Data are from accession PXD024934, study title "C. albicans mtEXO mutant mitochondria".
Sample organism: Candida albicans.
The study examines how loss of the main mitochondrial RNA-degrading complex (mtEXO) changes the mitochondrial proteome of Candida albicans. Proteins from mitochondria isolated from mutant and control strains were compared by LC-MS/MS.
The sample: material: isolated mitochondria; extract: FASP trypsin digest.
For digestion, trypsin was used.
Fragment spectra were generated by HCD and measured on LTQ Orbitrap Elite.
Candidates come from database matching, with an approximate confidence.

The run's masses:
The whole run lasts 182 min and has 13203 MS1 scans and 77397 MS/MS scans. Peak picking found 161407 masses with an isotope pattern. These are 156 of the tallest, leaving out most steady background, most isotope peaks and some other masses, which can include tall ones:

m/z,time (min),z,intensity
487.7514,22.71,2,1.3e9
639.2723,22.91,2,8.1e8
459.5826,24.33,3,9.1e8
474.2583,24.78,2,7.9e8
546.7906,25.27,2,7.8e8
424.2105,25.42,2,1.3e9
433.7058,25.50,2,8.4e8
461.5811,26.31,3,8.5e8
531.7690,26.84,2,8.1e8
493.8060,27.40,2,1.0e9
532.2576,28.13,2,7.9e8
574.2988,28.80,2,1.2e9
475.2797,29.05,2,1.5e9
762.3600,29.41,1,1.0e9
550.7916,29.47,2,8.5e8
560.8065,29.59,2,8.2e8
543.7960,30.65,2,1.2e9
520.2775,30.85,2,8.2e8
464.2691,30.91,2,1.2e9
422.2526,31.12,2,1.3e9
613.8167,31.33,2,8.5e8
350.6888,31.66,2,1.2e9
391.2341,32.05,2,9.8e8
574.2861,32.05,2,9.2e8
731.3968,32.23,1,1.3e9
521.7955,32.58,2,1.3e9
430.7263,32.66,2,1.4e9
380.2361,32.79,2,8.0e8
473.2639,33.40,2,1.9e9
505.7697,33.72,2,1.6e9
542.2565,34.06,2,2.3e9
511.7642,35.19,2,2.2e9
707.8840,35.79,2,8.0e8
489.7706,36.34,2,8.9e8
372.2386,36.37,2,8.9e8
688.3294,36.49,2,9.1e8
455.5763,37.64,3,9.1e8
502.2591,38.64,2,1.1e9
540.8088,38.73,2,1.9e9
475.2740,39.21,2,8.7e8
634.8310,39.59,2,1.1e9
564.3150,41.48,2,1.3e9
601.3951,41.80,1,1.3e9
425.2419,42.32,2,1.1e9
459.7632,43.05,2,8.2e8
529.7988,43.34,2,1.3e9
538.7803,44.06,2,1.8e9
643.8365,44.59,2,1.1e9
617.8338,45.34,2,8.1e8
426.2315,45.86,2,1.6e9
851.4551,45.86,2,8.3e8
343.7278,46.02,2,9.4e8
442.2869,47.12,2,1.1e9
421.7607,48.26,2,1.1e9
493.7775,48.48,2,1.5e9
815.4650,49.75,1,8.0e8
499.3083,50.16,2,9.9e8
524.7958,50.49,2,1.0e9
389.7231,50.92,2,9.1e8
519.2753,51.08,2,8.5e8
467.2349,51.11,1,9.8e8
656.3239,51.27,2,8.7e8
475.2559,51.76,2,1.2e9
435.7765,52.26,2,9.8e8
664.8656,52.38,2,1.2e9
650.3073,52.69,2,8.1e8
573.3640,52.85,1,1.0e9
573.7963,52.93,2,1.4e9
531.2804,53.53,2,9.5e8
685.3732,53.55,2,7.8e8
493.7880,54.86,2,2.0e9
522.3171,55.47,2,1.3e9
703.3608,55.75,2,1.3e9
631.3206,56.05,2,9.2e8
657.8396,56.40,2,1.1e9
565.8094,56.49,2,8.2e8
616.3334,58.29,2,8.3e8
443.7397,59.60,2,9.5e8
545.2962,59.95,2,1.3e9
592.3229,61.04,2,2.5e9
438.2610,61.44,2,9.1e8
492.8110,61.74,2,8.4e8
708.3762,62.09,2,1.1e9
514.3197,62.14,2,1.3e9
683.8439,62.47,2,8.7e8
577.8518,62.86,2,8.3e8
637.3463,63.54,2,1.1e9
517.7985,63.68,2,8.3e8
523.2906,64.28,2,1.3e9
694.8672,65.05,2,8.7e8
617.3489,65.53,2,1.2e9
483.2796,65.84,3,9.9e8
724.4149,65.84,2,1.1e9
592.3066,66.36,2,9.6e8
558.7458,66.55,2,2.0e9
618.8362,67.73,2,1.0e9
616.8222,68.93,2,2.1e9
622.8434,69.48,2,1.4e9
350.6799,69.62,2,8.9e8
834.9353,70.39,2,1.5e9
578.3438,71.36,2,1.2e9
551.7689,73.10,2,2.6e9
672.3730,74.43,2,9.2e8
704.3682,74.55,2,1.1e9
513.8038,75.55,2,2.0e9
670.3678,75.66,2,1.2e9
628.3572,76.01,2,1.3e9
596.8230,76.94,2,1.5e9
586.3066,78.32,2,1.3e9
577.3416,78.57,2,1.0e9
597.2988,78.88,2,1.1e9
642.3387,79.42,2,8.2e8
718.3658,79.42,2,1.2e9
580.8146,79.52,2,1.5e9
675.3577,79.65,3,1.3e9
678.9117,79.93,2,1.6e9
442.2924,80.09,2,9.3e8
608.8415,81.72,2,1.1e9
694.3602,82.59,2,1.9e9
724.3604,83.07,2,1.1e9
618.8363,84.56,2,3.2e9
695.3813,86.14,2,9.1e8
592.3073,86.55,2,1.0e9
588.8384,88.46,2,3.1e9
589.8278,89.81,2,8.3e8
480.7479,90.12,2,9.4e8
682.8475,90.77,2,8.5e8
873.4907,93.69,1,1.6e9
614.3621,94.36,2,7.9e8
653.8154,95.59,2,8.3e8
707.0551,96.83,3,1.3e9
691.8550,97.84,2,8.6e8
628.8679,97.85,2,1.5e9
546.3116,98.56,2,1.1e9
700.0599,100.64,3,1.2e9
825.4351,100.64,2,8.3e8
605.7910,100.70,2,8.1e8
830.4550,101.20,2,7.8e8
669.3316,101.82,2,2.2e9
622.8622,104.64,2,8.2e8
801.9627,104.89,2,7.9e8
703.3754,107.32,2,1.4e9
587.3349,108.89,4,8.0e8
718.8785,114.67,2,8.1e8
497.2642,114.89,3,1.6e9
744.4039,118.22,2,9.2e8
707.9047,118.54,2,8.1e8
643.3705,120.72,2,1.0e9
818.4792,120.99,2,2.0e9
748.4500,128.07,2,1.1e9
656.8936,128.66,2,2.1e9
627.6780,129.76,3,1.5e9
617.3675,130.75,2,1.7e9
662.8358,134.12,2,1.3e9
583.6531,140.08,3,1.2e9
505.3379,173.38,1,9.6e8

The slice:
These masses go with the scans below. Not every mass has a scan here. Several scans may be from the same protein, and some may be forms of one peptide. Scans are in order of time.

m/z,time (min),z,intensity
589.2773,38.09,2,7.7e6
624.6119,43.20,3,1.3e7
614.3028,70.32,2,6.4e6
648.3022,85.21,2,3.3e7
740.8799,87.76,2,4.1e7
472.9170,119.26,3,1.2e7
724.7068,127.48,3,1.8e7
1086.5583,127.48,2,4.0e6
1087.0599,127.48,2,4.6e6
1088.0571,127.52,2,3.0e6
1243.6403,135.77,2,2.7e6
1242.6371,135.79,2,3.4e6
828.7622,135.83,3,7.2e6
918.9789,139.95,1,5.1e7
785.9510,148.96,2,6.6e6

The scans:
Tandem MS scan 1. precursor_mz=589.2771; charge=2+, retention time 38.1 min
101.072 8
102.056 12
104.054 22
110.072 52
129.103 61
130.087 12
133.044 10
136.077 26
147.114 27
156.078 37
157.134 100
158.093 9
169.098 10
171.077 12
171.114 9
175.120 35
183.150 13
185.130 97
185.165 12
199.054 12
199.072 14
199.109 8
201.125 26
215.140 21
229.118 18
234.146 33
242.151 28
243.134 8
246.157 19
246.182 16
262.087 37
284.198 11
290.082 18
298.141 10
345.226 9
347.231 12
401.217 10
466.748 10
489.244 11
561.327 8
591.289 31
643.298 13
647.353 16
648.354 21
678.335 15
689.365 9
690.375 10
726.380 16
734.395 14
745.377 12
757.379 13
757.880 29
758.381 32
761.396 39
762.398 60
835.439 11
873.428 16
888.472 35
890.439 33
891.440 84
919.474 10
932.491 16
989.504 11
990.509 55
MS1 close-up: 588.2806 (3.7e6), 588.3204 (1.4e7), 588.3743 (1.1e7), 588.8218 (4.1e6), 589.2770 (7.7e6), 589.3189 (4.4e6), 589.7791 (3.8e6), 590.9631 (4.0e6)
Proposed peptide: C(cam)EPLSETDVK
How sure: high, 90%
Source protein: Serine/threonine-protein phosphatase (PPH21, A0A1D8PJ80)
Ions assigned: y1 (147.11); y2 (246.18); y6 (678.34); y8 (888.47); b2 (290.08); y1-H2O (129.10); y1-NH3 (130.09); a1 (133.04); a2 (262.09); E immonium (102.06)

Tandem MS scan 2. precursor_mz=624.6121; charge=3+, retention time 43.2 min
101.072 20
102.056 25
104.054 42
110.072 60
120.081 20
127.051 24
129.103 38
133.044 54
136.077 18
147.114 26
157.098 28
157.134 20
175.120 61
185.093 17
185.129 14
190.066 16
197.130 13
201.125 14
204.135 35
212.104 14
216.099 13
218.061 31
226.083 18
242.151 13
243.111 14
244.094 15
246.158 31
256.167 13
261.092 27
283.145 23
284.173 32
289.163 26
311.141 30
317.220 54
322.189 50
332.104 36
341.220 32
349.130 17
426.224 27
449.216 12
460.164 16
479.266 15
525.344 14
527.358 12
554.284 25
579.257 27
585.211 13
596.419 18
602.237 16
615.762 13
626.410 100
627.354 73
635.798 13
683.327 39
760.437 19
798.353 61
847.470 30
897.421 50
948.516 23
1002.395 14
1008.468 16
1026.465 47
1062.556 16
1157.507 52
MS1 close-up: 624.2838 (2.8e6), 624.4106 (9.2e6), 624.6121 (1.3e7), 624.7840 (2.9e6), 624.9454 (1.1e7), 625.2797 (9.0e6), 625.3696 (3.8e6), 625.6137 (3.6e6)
Proposed peptide: C(cam)GNQAAIMEVDEQHNR
How sure: very high, 99%
Source protein: Serine/threonine-protein phosphatase (PPH21, A0A1D8PJ80)
Ions assigned: y1 (175.12); y2 (289.16); y3 (426.22); y4 (554.28); y5 (683.33); y6 (798.35); y7 (897.42); y7 2+ (449.22); y8 (1026.47); y9 (1157.51); y9 2+ (579.26); y10 2+ (635.80); b2 (218.06); b3 (332.10); b4 (460.16); b6 (602.24); b6-NH3 (585.21); a1 (133.04); a2 (190.07); int(AI-CO) (157.13); int(AI) (185.13); int(NQ) (243.11); int(AAI) (256.17); int(ME) (261.09); Q immonium (101.07); E immonium (102.06); M immonium (104.05); H immonium (110.07)

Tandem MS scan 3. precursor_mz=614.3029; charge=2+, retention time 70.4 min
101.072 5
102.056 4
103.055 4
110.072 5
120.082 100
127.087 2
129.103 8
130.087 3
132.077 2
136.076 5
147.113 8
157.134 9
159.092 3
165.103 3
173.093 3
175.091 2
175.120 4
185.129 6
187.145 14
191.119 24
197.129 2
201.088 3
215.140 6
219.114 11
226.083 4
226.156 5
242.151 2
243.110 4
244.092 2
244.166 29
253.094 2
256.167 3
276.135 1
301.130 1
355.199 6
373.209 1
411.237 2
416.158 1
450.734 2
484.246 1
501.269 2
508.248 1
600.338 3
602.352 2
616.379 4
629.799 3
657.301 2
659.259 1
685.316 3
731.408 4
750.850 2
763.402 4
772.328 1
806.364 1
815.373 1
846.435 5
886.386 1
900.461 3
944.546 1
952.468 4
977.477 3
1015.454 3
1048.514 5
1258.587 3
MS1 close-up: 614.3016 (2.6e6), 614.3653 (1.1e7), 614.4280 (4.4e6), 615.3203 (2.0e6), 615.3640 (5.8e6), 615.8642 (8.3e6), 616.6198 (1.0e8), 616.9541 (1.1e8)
Proposed peptide: FQSYWNQVR
How sure: moderate, 70%
Source protein: General negative regulator of transcription subunit 3 (NOT3, Q5AD56), if the peptide is right
Ions assigned: y1 (175.12); y7 (952.47); b2 (276.14); Q immonium (101.07); F immonium (120.08); Y immonium (136.08); W immonium (159.09)

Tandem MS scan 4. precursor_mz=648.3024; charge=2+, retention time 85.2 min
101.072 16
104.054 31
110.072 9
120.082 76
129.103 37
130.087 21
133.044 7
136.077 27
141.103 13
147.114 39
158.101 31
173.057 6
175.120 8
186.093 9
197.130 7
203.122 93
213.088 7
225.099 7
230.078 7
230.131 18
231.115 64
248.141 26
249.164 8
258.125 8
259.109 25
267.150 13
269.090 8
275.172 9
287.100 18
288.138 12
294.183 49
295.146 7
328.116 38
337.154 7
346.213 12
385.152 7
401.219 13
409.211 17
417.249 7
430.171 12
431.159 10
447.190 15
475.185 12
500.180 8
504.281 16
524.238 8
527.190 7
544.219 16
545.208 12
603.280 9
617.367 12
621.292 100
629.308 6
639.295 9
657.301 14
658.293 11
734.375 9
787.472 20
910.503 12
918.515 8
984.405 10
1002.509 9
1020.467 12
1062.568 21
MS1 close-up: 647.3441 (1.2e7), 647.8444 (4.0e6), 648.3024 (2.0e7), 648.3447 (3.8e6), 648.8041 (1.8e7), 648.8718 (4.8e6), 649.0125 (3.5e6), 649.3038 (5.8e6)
Proposed peptide: QFGDNIPDDFK
How sure: very high, 99%
Source protein: Bax inhibitor 1 (YBH3, A0A1D8PT90)
Ions assigned: y1 (147.11); y2 (294.18); y3 (409.21); y4 (524.24); y5 (621.29); y6 (734.38); y9 (1020.47); y1-H2O (129.10); y1-NH3 (130.09); y5-H2O (603.28); b2-H2O (258.13); b2-NH3 (259.11); b4-H2O (430.17); b4-NH3 (431.16); b5-H2O (544.22); b6-H2O (657.30); b6-NH3 (658.29); b9-H2O (984.41); a1 (101.07); a2 (248.14); prec-H2O 2+ (639.30); int(GD) (173.06); int(PD) (213.09); int(DN) (230.08); int(GDN) (287.10); int(PDD) (328.12); int(PDDF) (475.19); F immonium (120.08)

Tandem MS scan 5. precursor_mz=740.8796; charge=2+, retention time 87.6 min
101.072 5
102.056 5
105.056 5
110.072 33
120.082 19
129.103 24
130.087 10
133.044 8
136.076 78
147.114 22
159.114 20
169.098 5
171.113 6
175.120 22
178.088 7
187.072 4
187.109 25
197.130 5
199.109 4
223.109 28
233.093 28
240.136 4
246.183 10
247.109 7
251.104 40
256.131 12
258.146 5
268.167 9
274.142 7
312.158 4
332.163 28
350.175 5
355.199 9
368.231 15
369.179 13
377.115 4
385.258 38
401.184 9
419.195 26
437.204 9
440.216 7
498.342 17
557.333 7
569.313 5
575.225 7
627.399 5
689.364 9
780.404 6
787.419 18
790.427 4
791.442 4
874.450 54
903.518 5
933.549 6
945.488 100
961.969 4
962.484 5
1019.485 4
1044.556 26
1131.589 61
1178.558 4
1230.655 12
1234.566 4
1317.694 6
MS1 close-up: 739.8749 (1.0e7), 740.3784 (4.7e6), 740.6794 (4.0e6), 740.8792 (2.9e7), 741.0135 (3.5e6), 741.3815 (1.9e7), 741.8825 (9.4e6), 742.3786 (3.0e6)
Proposed peptide: YSVSVASC(cam)ELPLR
How sure: very high, 99%
Source protein: Bax inhibitor 1 (YBH3, A0A1D8PT90)
Ions assigned: y1 (175.12); y3 (385.26); y4 (498.34); y6 (787.42); y7 (874.45); y8 (945.49); y9 (1044.56); y10 (1131.59); y11 (1230.66); y12 (1317.69); b2 (251.10); b3 (350.18); b4 (437.20); y3-NH3 (368.23); b2-H2O (233.09); b3-H2O (332.16); b4-H2O (419.20); a2 (223.11); int(SV-CO) (159.11); int(SV-H2O) (169.10); int(VA) (171.11); int(SV) (187.11); int(SVA-H2O) (240.14); int(SVS-H2O) (256.13); int(SVA) (258.15); int(SVS) (274.14); int(SC(cam)E) (377.12); E immonium (102.06); C(cam) immonium (133.04); Y immonium (136.08)

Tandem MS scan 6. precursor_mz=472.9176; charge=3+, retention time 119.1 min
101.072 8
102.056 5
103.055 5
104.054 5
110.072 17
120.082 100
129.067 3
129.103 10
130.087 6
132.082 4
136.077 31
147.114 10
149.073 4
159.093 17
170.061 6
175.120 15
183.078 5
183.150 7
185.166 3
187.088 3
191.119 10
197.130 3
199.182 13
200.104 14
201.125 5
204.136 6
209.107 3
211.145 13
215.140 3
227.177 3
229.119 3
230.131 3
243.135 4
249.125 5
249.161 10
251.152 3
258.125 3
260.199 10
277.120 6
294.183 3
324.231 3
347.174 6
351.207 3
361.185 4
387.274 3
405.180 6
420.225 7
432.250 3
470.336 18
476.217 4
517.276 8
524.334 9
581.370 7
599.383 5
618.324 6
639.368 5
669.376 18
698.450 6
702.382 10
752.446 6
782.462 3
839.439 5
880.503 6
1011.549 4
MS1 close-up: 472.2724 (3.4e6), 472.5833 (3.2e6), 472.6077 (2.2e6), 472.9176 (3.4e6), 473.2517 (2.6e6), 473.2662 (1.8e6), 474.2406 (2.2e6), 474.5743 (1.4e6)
Proposed peptide: no confident match

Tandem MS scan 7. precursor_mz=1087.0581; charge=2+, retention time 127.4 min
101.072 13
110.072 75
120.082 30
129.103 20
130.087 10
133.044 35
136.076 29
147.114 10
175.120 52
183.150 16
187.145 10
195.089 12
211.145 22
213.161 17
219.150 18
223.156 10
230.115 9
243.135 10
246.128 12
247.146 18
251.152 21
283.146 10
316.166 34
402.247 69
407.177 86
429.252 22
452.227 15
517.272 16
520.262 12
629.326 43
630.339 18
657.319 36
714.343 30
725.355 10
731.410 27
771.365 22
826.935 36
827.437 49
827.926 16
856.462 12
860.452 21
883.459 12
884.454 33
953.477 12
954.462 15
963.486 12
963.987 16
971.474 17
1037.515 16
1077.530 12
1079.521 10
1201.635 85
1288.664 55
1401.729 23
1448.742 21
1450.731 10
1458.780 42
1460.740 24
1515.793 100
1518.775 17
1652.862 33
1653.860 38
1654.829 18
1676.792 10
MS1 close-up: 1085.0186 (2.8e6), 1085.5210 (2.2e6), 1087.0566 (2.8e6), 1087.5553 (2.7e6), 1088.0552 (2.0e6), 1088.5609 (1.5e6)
Proposed peptide: VFC(cam)LHGGLSPMIETIDQVR selected as M+1
How sure: very high, 99%
Source protein: Serine/threonine-protein phosphatase (PPH21, A0A1D8PJ80)
Ions assigned: y1 (175.12); y3 (402.25); y4 (517.27); y6 (731.41); y7 (860.45); y10 (1201.64); y11 (1288.66); y13 (1458.78); y14 (1515.79); y15 (1652.86); y15 2+ (826.94); y17 2+ (963.49); b2 (247.15); b3 (407.18); b4 (520.26); b5 (657.32); b6 (714.34); b7 (771.37); b8 (884.45); b9 (971.47); b9-H2O (953.48); a2 (219.15); a5 (629.33); int(HG) (195.09); int(LH-CO) (223.16); int(IE) (243.14); int(LH) (251.15); Q immonium (101.07); H immonium (110.07); F immonium (120.08); C(cam) immonium (133.04); y15 2+ 13C (827.44); y17 2+ 13C (963.99); y15 13C (1653.86)

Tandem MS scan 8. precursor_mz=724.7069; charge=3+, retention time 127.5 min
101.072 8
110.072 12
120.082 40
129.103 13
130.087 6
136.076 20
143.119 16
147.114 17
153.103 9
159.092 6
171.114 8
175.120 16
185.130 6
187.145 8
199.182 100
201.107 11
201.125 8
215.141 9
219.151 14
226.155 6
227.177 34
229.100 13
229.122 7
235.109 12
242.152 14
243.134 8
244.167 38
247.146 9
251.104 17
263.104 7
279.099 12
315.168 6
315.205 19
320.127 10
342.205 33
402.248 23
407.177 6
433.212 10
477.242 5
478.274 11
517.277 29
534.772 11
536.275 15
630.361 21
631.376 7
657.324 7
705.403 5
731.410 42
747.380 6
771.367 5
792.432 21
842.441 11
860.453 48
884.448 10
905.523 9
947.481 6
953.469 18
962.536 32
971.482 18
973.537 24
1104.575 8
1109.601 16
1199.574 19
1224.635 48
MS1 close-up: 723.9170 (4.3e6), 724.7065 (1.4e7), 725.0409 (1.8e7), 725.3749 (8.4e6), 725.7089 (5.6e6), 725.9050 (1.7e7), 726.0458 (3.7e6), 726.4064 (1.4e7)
Proposed peptide: VFC(cam)LHGGLSPMIETIDQVR
How sure: very high, 99%
Source protein: Serine/threonine-protein phosphatase (PPH21, A0A1D8PJ80)
Ions assigned: y1 (175.12); y3 (402.25); y4 (517.28); y5 (630.36); y6 (731.41); y7 (860.45); y8 (973.54); y9 (1104.58); b2 (247.15); b3 (407.18); b5 (657.32); b7 (771.37); b8 (884.45); b9 (971.48); b10 2+ (534.77); b11 (1199.57); y7-H2O (842.44); b9-H2O (953.47); b9-H2O 2+ (477.24); a2 (219.15); int(GGLS) (315.17); Q immonium (101.07); H immonium (110.07); F immonium (120.08)

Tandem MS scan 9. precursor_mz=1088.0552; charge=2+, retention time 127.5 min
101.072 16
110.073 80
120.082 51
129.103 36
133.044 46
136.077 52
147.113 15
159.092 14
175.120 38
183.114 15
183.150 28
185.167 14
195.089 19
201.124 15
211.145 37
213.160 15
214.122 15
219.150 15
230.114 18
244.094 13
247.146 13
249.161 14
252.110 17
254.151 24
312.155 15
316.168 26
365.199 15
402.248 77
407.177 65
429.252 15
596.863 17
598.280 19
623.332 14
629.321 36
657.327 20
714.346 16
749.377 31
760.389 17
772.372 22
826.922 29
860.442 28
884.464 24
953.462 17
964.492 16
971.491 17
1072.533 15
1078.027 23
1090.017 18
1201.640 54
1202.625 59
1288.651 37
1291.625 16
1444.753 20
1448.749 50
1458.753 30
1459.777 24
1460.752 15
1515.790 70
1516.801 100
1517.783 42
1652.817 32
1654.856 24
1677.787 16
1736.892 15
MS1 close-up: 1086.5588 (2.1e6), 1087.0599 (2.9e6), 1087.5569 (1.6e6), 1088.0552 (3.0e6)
Proposed peptide: VFC(cam)LHGGLSPMIETIDQVR selected as M+3
How sure: very high, 99%
Source protein: Serine/threonine-protein phosphatase (PPH21, A0A1D8PJ80)
Ions assigned: y1 (175.12); y3 (402.25); y7 (860.44); y10 (1201.64); y11 (1288.65); y13 (1458.75); y14 (1515.79); y15 (1652.82); y15 2+ (826.92); b2 (247.15); b3 (407.18); b5 (657.33); b6 (714.35); b8 (884.46); b9 (971.49); y14-H2O 2+ (749.38); b9-H2O (953.46); a2 (219.15); prec-NH3 2+ (1078.03); int(LS-H2O) (183.11); int(HG) (195.09); int(LS) (201.12); int(DQ) (244.09); int(HGG) (252.11); Q immonium (101.07); H immonium (110.07); F immonium (120.08); C(cam) immonium (133.04); y14 13C (1516.80)

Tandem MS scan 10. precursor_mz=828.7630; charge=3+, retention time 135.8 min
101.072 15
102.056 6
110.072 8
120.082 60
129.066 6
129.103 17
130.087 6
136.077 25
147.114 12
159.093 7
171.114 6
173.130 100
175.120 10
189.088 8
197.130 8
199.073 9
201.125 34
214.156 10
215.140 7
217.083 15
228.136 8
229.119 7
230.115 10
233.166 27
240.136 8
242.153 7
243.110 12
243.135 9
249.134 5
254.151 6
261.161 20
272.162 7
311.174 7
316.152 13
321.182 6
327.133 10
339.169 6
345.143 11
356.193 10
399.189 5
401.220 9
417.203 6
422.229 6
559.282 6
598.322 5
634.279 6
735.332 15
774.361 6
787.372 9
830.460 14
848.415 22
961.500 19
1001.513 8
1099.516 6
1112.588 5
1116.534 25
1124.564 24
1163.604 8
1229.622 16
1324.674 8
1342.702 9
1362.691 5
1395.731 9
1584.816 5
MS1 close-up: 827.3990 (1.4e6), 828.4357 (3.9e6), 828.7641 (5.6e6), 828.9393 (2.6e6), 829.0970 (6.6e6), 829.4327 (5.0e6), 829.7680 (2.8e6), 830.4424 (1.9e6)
Proposed peptide: SIDTQIEINQLIDTLNNHTSSK
How sure: very high, 99%
Source protein: Uncharacterized protein (FOB64_005258, A0A8H6BUI6)
Ions assigned: y1 (147.11); y3 (321.18); y4 (422.23); y5 (559.28); y9 (1001.51); y10 (1116.53); y11 (1229.62); y12 (1342.70); b2 (201.13); b3 (316.15); b4 (417.20); b7 (787.37); b14 (1584.82); y1-H2O (129.10); y1-NH3 (130.09); y10-NH3 (1099.52); y12-H2O (1324.67); y17-H2O 2+ (961.50); b4-H2O (399.19); b10-H2O (1124.56); a2 (173.13); int(TS) (189.09); int(TL-H2O) (197.13); int(DT-H2O) (199.07); int(QI-CO) (214.16); int(TL) (215.14); int(DT) (217.08); int(IN) (228.14); int(ID) (229.12); int(TQ) (230.12); int(QI) (242.15); int(NQ) (243.11); int(IE) (243.14); int(DTQ-H2O) (327.13); int(DTQ) (345.14); int(INQ) (356.19); Q immonium (101.07); E immonium (102.06); H immonium (110.07)

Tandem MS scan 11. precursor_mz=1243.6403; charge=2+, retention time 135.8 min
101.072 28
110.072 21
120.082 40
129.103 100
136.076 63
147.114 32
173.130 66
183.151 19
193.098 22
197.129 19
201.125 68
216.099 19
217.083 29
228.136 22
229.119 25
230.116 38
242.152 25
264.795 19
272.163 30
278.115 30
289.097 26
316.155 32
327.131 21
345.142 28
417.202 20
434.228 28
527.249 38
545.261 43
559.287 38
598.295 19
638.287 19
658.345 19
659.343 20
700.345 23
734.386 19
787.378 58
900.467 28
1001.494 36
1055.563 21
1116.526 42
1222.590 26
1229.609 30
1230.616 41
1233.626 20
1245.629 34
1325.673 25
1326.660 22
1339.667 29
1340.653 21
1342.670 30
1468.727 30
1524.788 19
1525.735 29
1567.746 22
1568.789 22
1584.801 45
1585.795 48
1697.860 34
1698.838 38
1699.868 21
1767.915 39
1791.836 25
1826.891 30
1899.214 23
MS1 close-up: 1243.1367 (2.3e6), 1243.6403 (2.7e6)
Proposed peptide: SIDTQIEINQLIDTLNNHTSSK selected as M+2
How sure: very high, 98%
Source protein: Uncharacterized protein (FOB64_005258, A0A8H6BUI6)
Ions assigned: y1 (147.11); y5 (559.29); y9 (1001.49); y10 (1116.53); y11 (1229.61); y12 (1342.67); y15 (1697.86); y16 (1826.89); b2 (201.13); b3 (316.16); b4 (417.20); b5 (545.26); b6 (658.35); b7 (787.38); b8 (900.47); b14 (1584.80); y1-H2O (129.10); y12-NH3 (1325.67); y14-NH3 (1567.75); b5-H2O (527.25); a2 (173.13); prec-H2O 2+ (1233.63); int(DTQ-H2O) (327.13); int(DTQ) (345.14); Q immonium (101.07); H immonium (110.07); b6 13C (659.34); y11 13C (1230.62); b14 13C (1585.80)

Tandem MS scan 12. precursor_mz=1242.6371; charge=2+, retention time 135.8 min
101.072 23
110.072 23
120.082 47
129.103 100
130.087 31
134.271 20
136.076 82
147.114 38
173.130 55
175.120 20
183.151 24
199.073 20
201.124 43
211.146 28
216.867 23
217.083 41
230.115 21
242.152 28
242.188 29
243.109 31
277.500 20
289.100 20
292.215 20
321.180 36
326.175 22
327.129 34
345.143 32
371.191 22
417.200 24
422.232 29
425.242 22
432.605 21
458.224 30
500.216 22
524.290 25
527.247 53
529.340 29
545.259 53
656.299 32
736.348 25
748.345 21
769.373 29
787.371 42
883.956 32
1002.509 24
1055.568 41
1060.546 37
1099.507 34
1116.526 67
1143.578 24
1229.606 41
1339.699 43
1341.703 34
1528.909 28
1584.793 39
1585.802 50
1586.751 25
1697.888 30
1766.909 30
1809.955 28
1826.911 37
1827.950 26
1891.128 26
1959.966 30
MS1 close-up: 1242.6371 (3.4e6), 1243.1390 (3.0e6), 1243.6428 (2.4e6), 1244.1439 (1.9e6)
The same neutral mass as scan 10, at another charge and at about the same time. The peaks in common include scan 10's b4, b7, b14, y1, y3, y4, y10 and y11.
Proposed peptide: SIDTQIEINQLIDTLNNHTSSK
How sure: very high, 99%
Source protein: Uncharacterized protein (FOB64_005258, A0A8H6BUI6)
Ions assigned: y1 (147.11); y3 (321.18); y4 (422.23); y10 (1116.53); y11 (1229.61); y16 (1826.91); b2 (201.12); b4 (417.20); b5 (545.26); b7 (787.37); b14 (1584.79); b15 (1697.89); y1-H2O (129.10); y1-NH3 (130.09); y6-NH3 (656.30); y10-NH3 (1099.51); b5-H2O (527.25); b7-H2O (769.37); a2 (173.13); int(DTQ-H2O) (327.13); int(DTQ) (345.14); int(QIE) (371.19); int(IDTQ) (458.22); Q immonium (101.07); H immonium (110.07); b14 13C (1585.80)

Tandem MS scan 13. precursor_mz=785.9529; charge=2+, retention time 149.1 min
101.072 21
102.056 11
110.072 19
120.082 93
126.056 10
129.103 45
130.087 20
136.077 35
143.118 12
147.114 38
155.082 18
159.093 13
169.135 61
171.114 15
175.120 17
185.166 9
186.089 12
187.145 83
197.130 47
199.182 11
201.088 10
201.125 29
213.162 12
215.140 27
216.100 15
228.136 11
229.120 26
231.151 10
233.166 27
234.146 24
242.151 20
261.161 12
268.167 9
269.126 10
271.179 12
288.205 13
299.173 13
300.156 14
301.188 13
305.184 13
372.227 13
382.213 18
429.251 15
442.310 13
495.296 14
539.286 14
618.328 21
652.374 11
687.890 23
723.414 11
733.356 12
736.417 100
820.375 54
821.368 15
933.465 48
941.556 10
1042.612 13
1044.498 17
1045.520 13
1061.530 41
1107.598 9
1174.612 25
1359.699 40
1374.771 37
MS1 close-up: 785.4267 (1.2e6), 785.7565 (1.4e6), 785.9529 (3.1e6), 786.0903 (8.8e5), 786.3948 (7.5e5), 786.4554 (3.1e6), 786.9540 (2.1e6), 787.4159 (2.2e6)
Proposed peptide: VPPGIQDLVISFASK
How sure: very high, 99%
Source protein: General negative regulator of transcription subunit 3 (NOT3, Q5AD56)
Ions assigned: y1 (147.11); y2 (234.15); y3 (305.18); y5 (539.29); y6 (652.37); y13 (1374.77); y13 2+ (687.89); y14 2+ (736.42); b2 (197.13); y1-H2O (129.10); y1-NH3 (130.09); a2 (169.14); int(PGI) (268.17); int(GIQ) (299.17); Q immonium (101.07); F immonium (120.08)

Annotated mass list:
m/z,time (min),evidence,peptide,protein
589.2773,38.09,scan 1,C(cam)EPLSETDVK,PPH21
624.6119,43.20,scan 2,C(cam)GNQAAIMEVDEQHNR,PPH21
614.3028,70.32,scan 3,FQSYWNQVR (uncertain),"NOT3, if the peptide is right"
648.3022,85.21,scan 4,QFGDNIPDDFK,YBH3
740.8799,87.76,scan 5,YSVSVASC(cam)ELPLR,YBH3
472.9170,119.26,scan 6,not assigned,-
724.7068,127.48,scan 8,VFC(cam)LHGGLSPMIETIDQVR,PPH21
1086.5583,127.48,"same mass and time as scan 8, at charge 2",VFC(cam)LHGGLSPMIETIDQVR,PPH21
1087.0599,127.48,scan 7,VFC(cam)LHGGLSPMIETIDQVR selected as M+1,PPH21
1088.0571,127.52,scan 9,VFC(cam)LHGGLSPMIETIDQVR selected as M+3,PPH21
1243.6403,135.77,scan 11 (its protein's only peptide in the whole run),SIDTQIEINQLIDTLNNHTSSK selected as M+2,Uncharacterized protein (A0A8H6BUI6) (rests on one peptide)
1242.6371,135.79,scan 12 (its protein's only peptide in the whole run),SIDTQIEINQLIDTLNNHTSSK,Uncharacterized protein (A0A8H6BUI6) (rests on one peptide)
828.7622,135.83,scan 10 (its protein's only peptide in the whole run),SIDTQIEINQLIDTLNNHTSSK,Uncharacterized protein (A0A8H6BUI6) (rests on one peptide)
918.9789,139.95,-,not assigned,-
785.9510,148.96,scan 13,VPPGIQDLVISFASK,NOT3

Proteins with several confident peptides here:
- Scans 1, 2, 7, 8 and 9: 3 peptides of Serine/threonine-protein phosphatase (PPH21, A0A1D8PJ80). These scans cover residues 71-80, 214-232 and 320-335 of its 360 residues.
- Scans 4 and 5: 2 peptides of Bax inhibitor 1 (YBH3, A0A1D8PT90). These scans cover residues 25-48 of its 258 residues.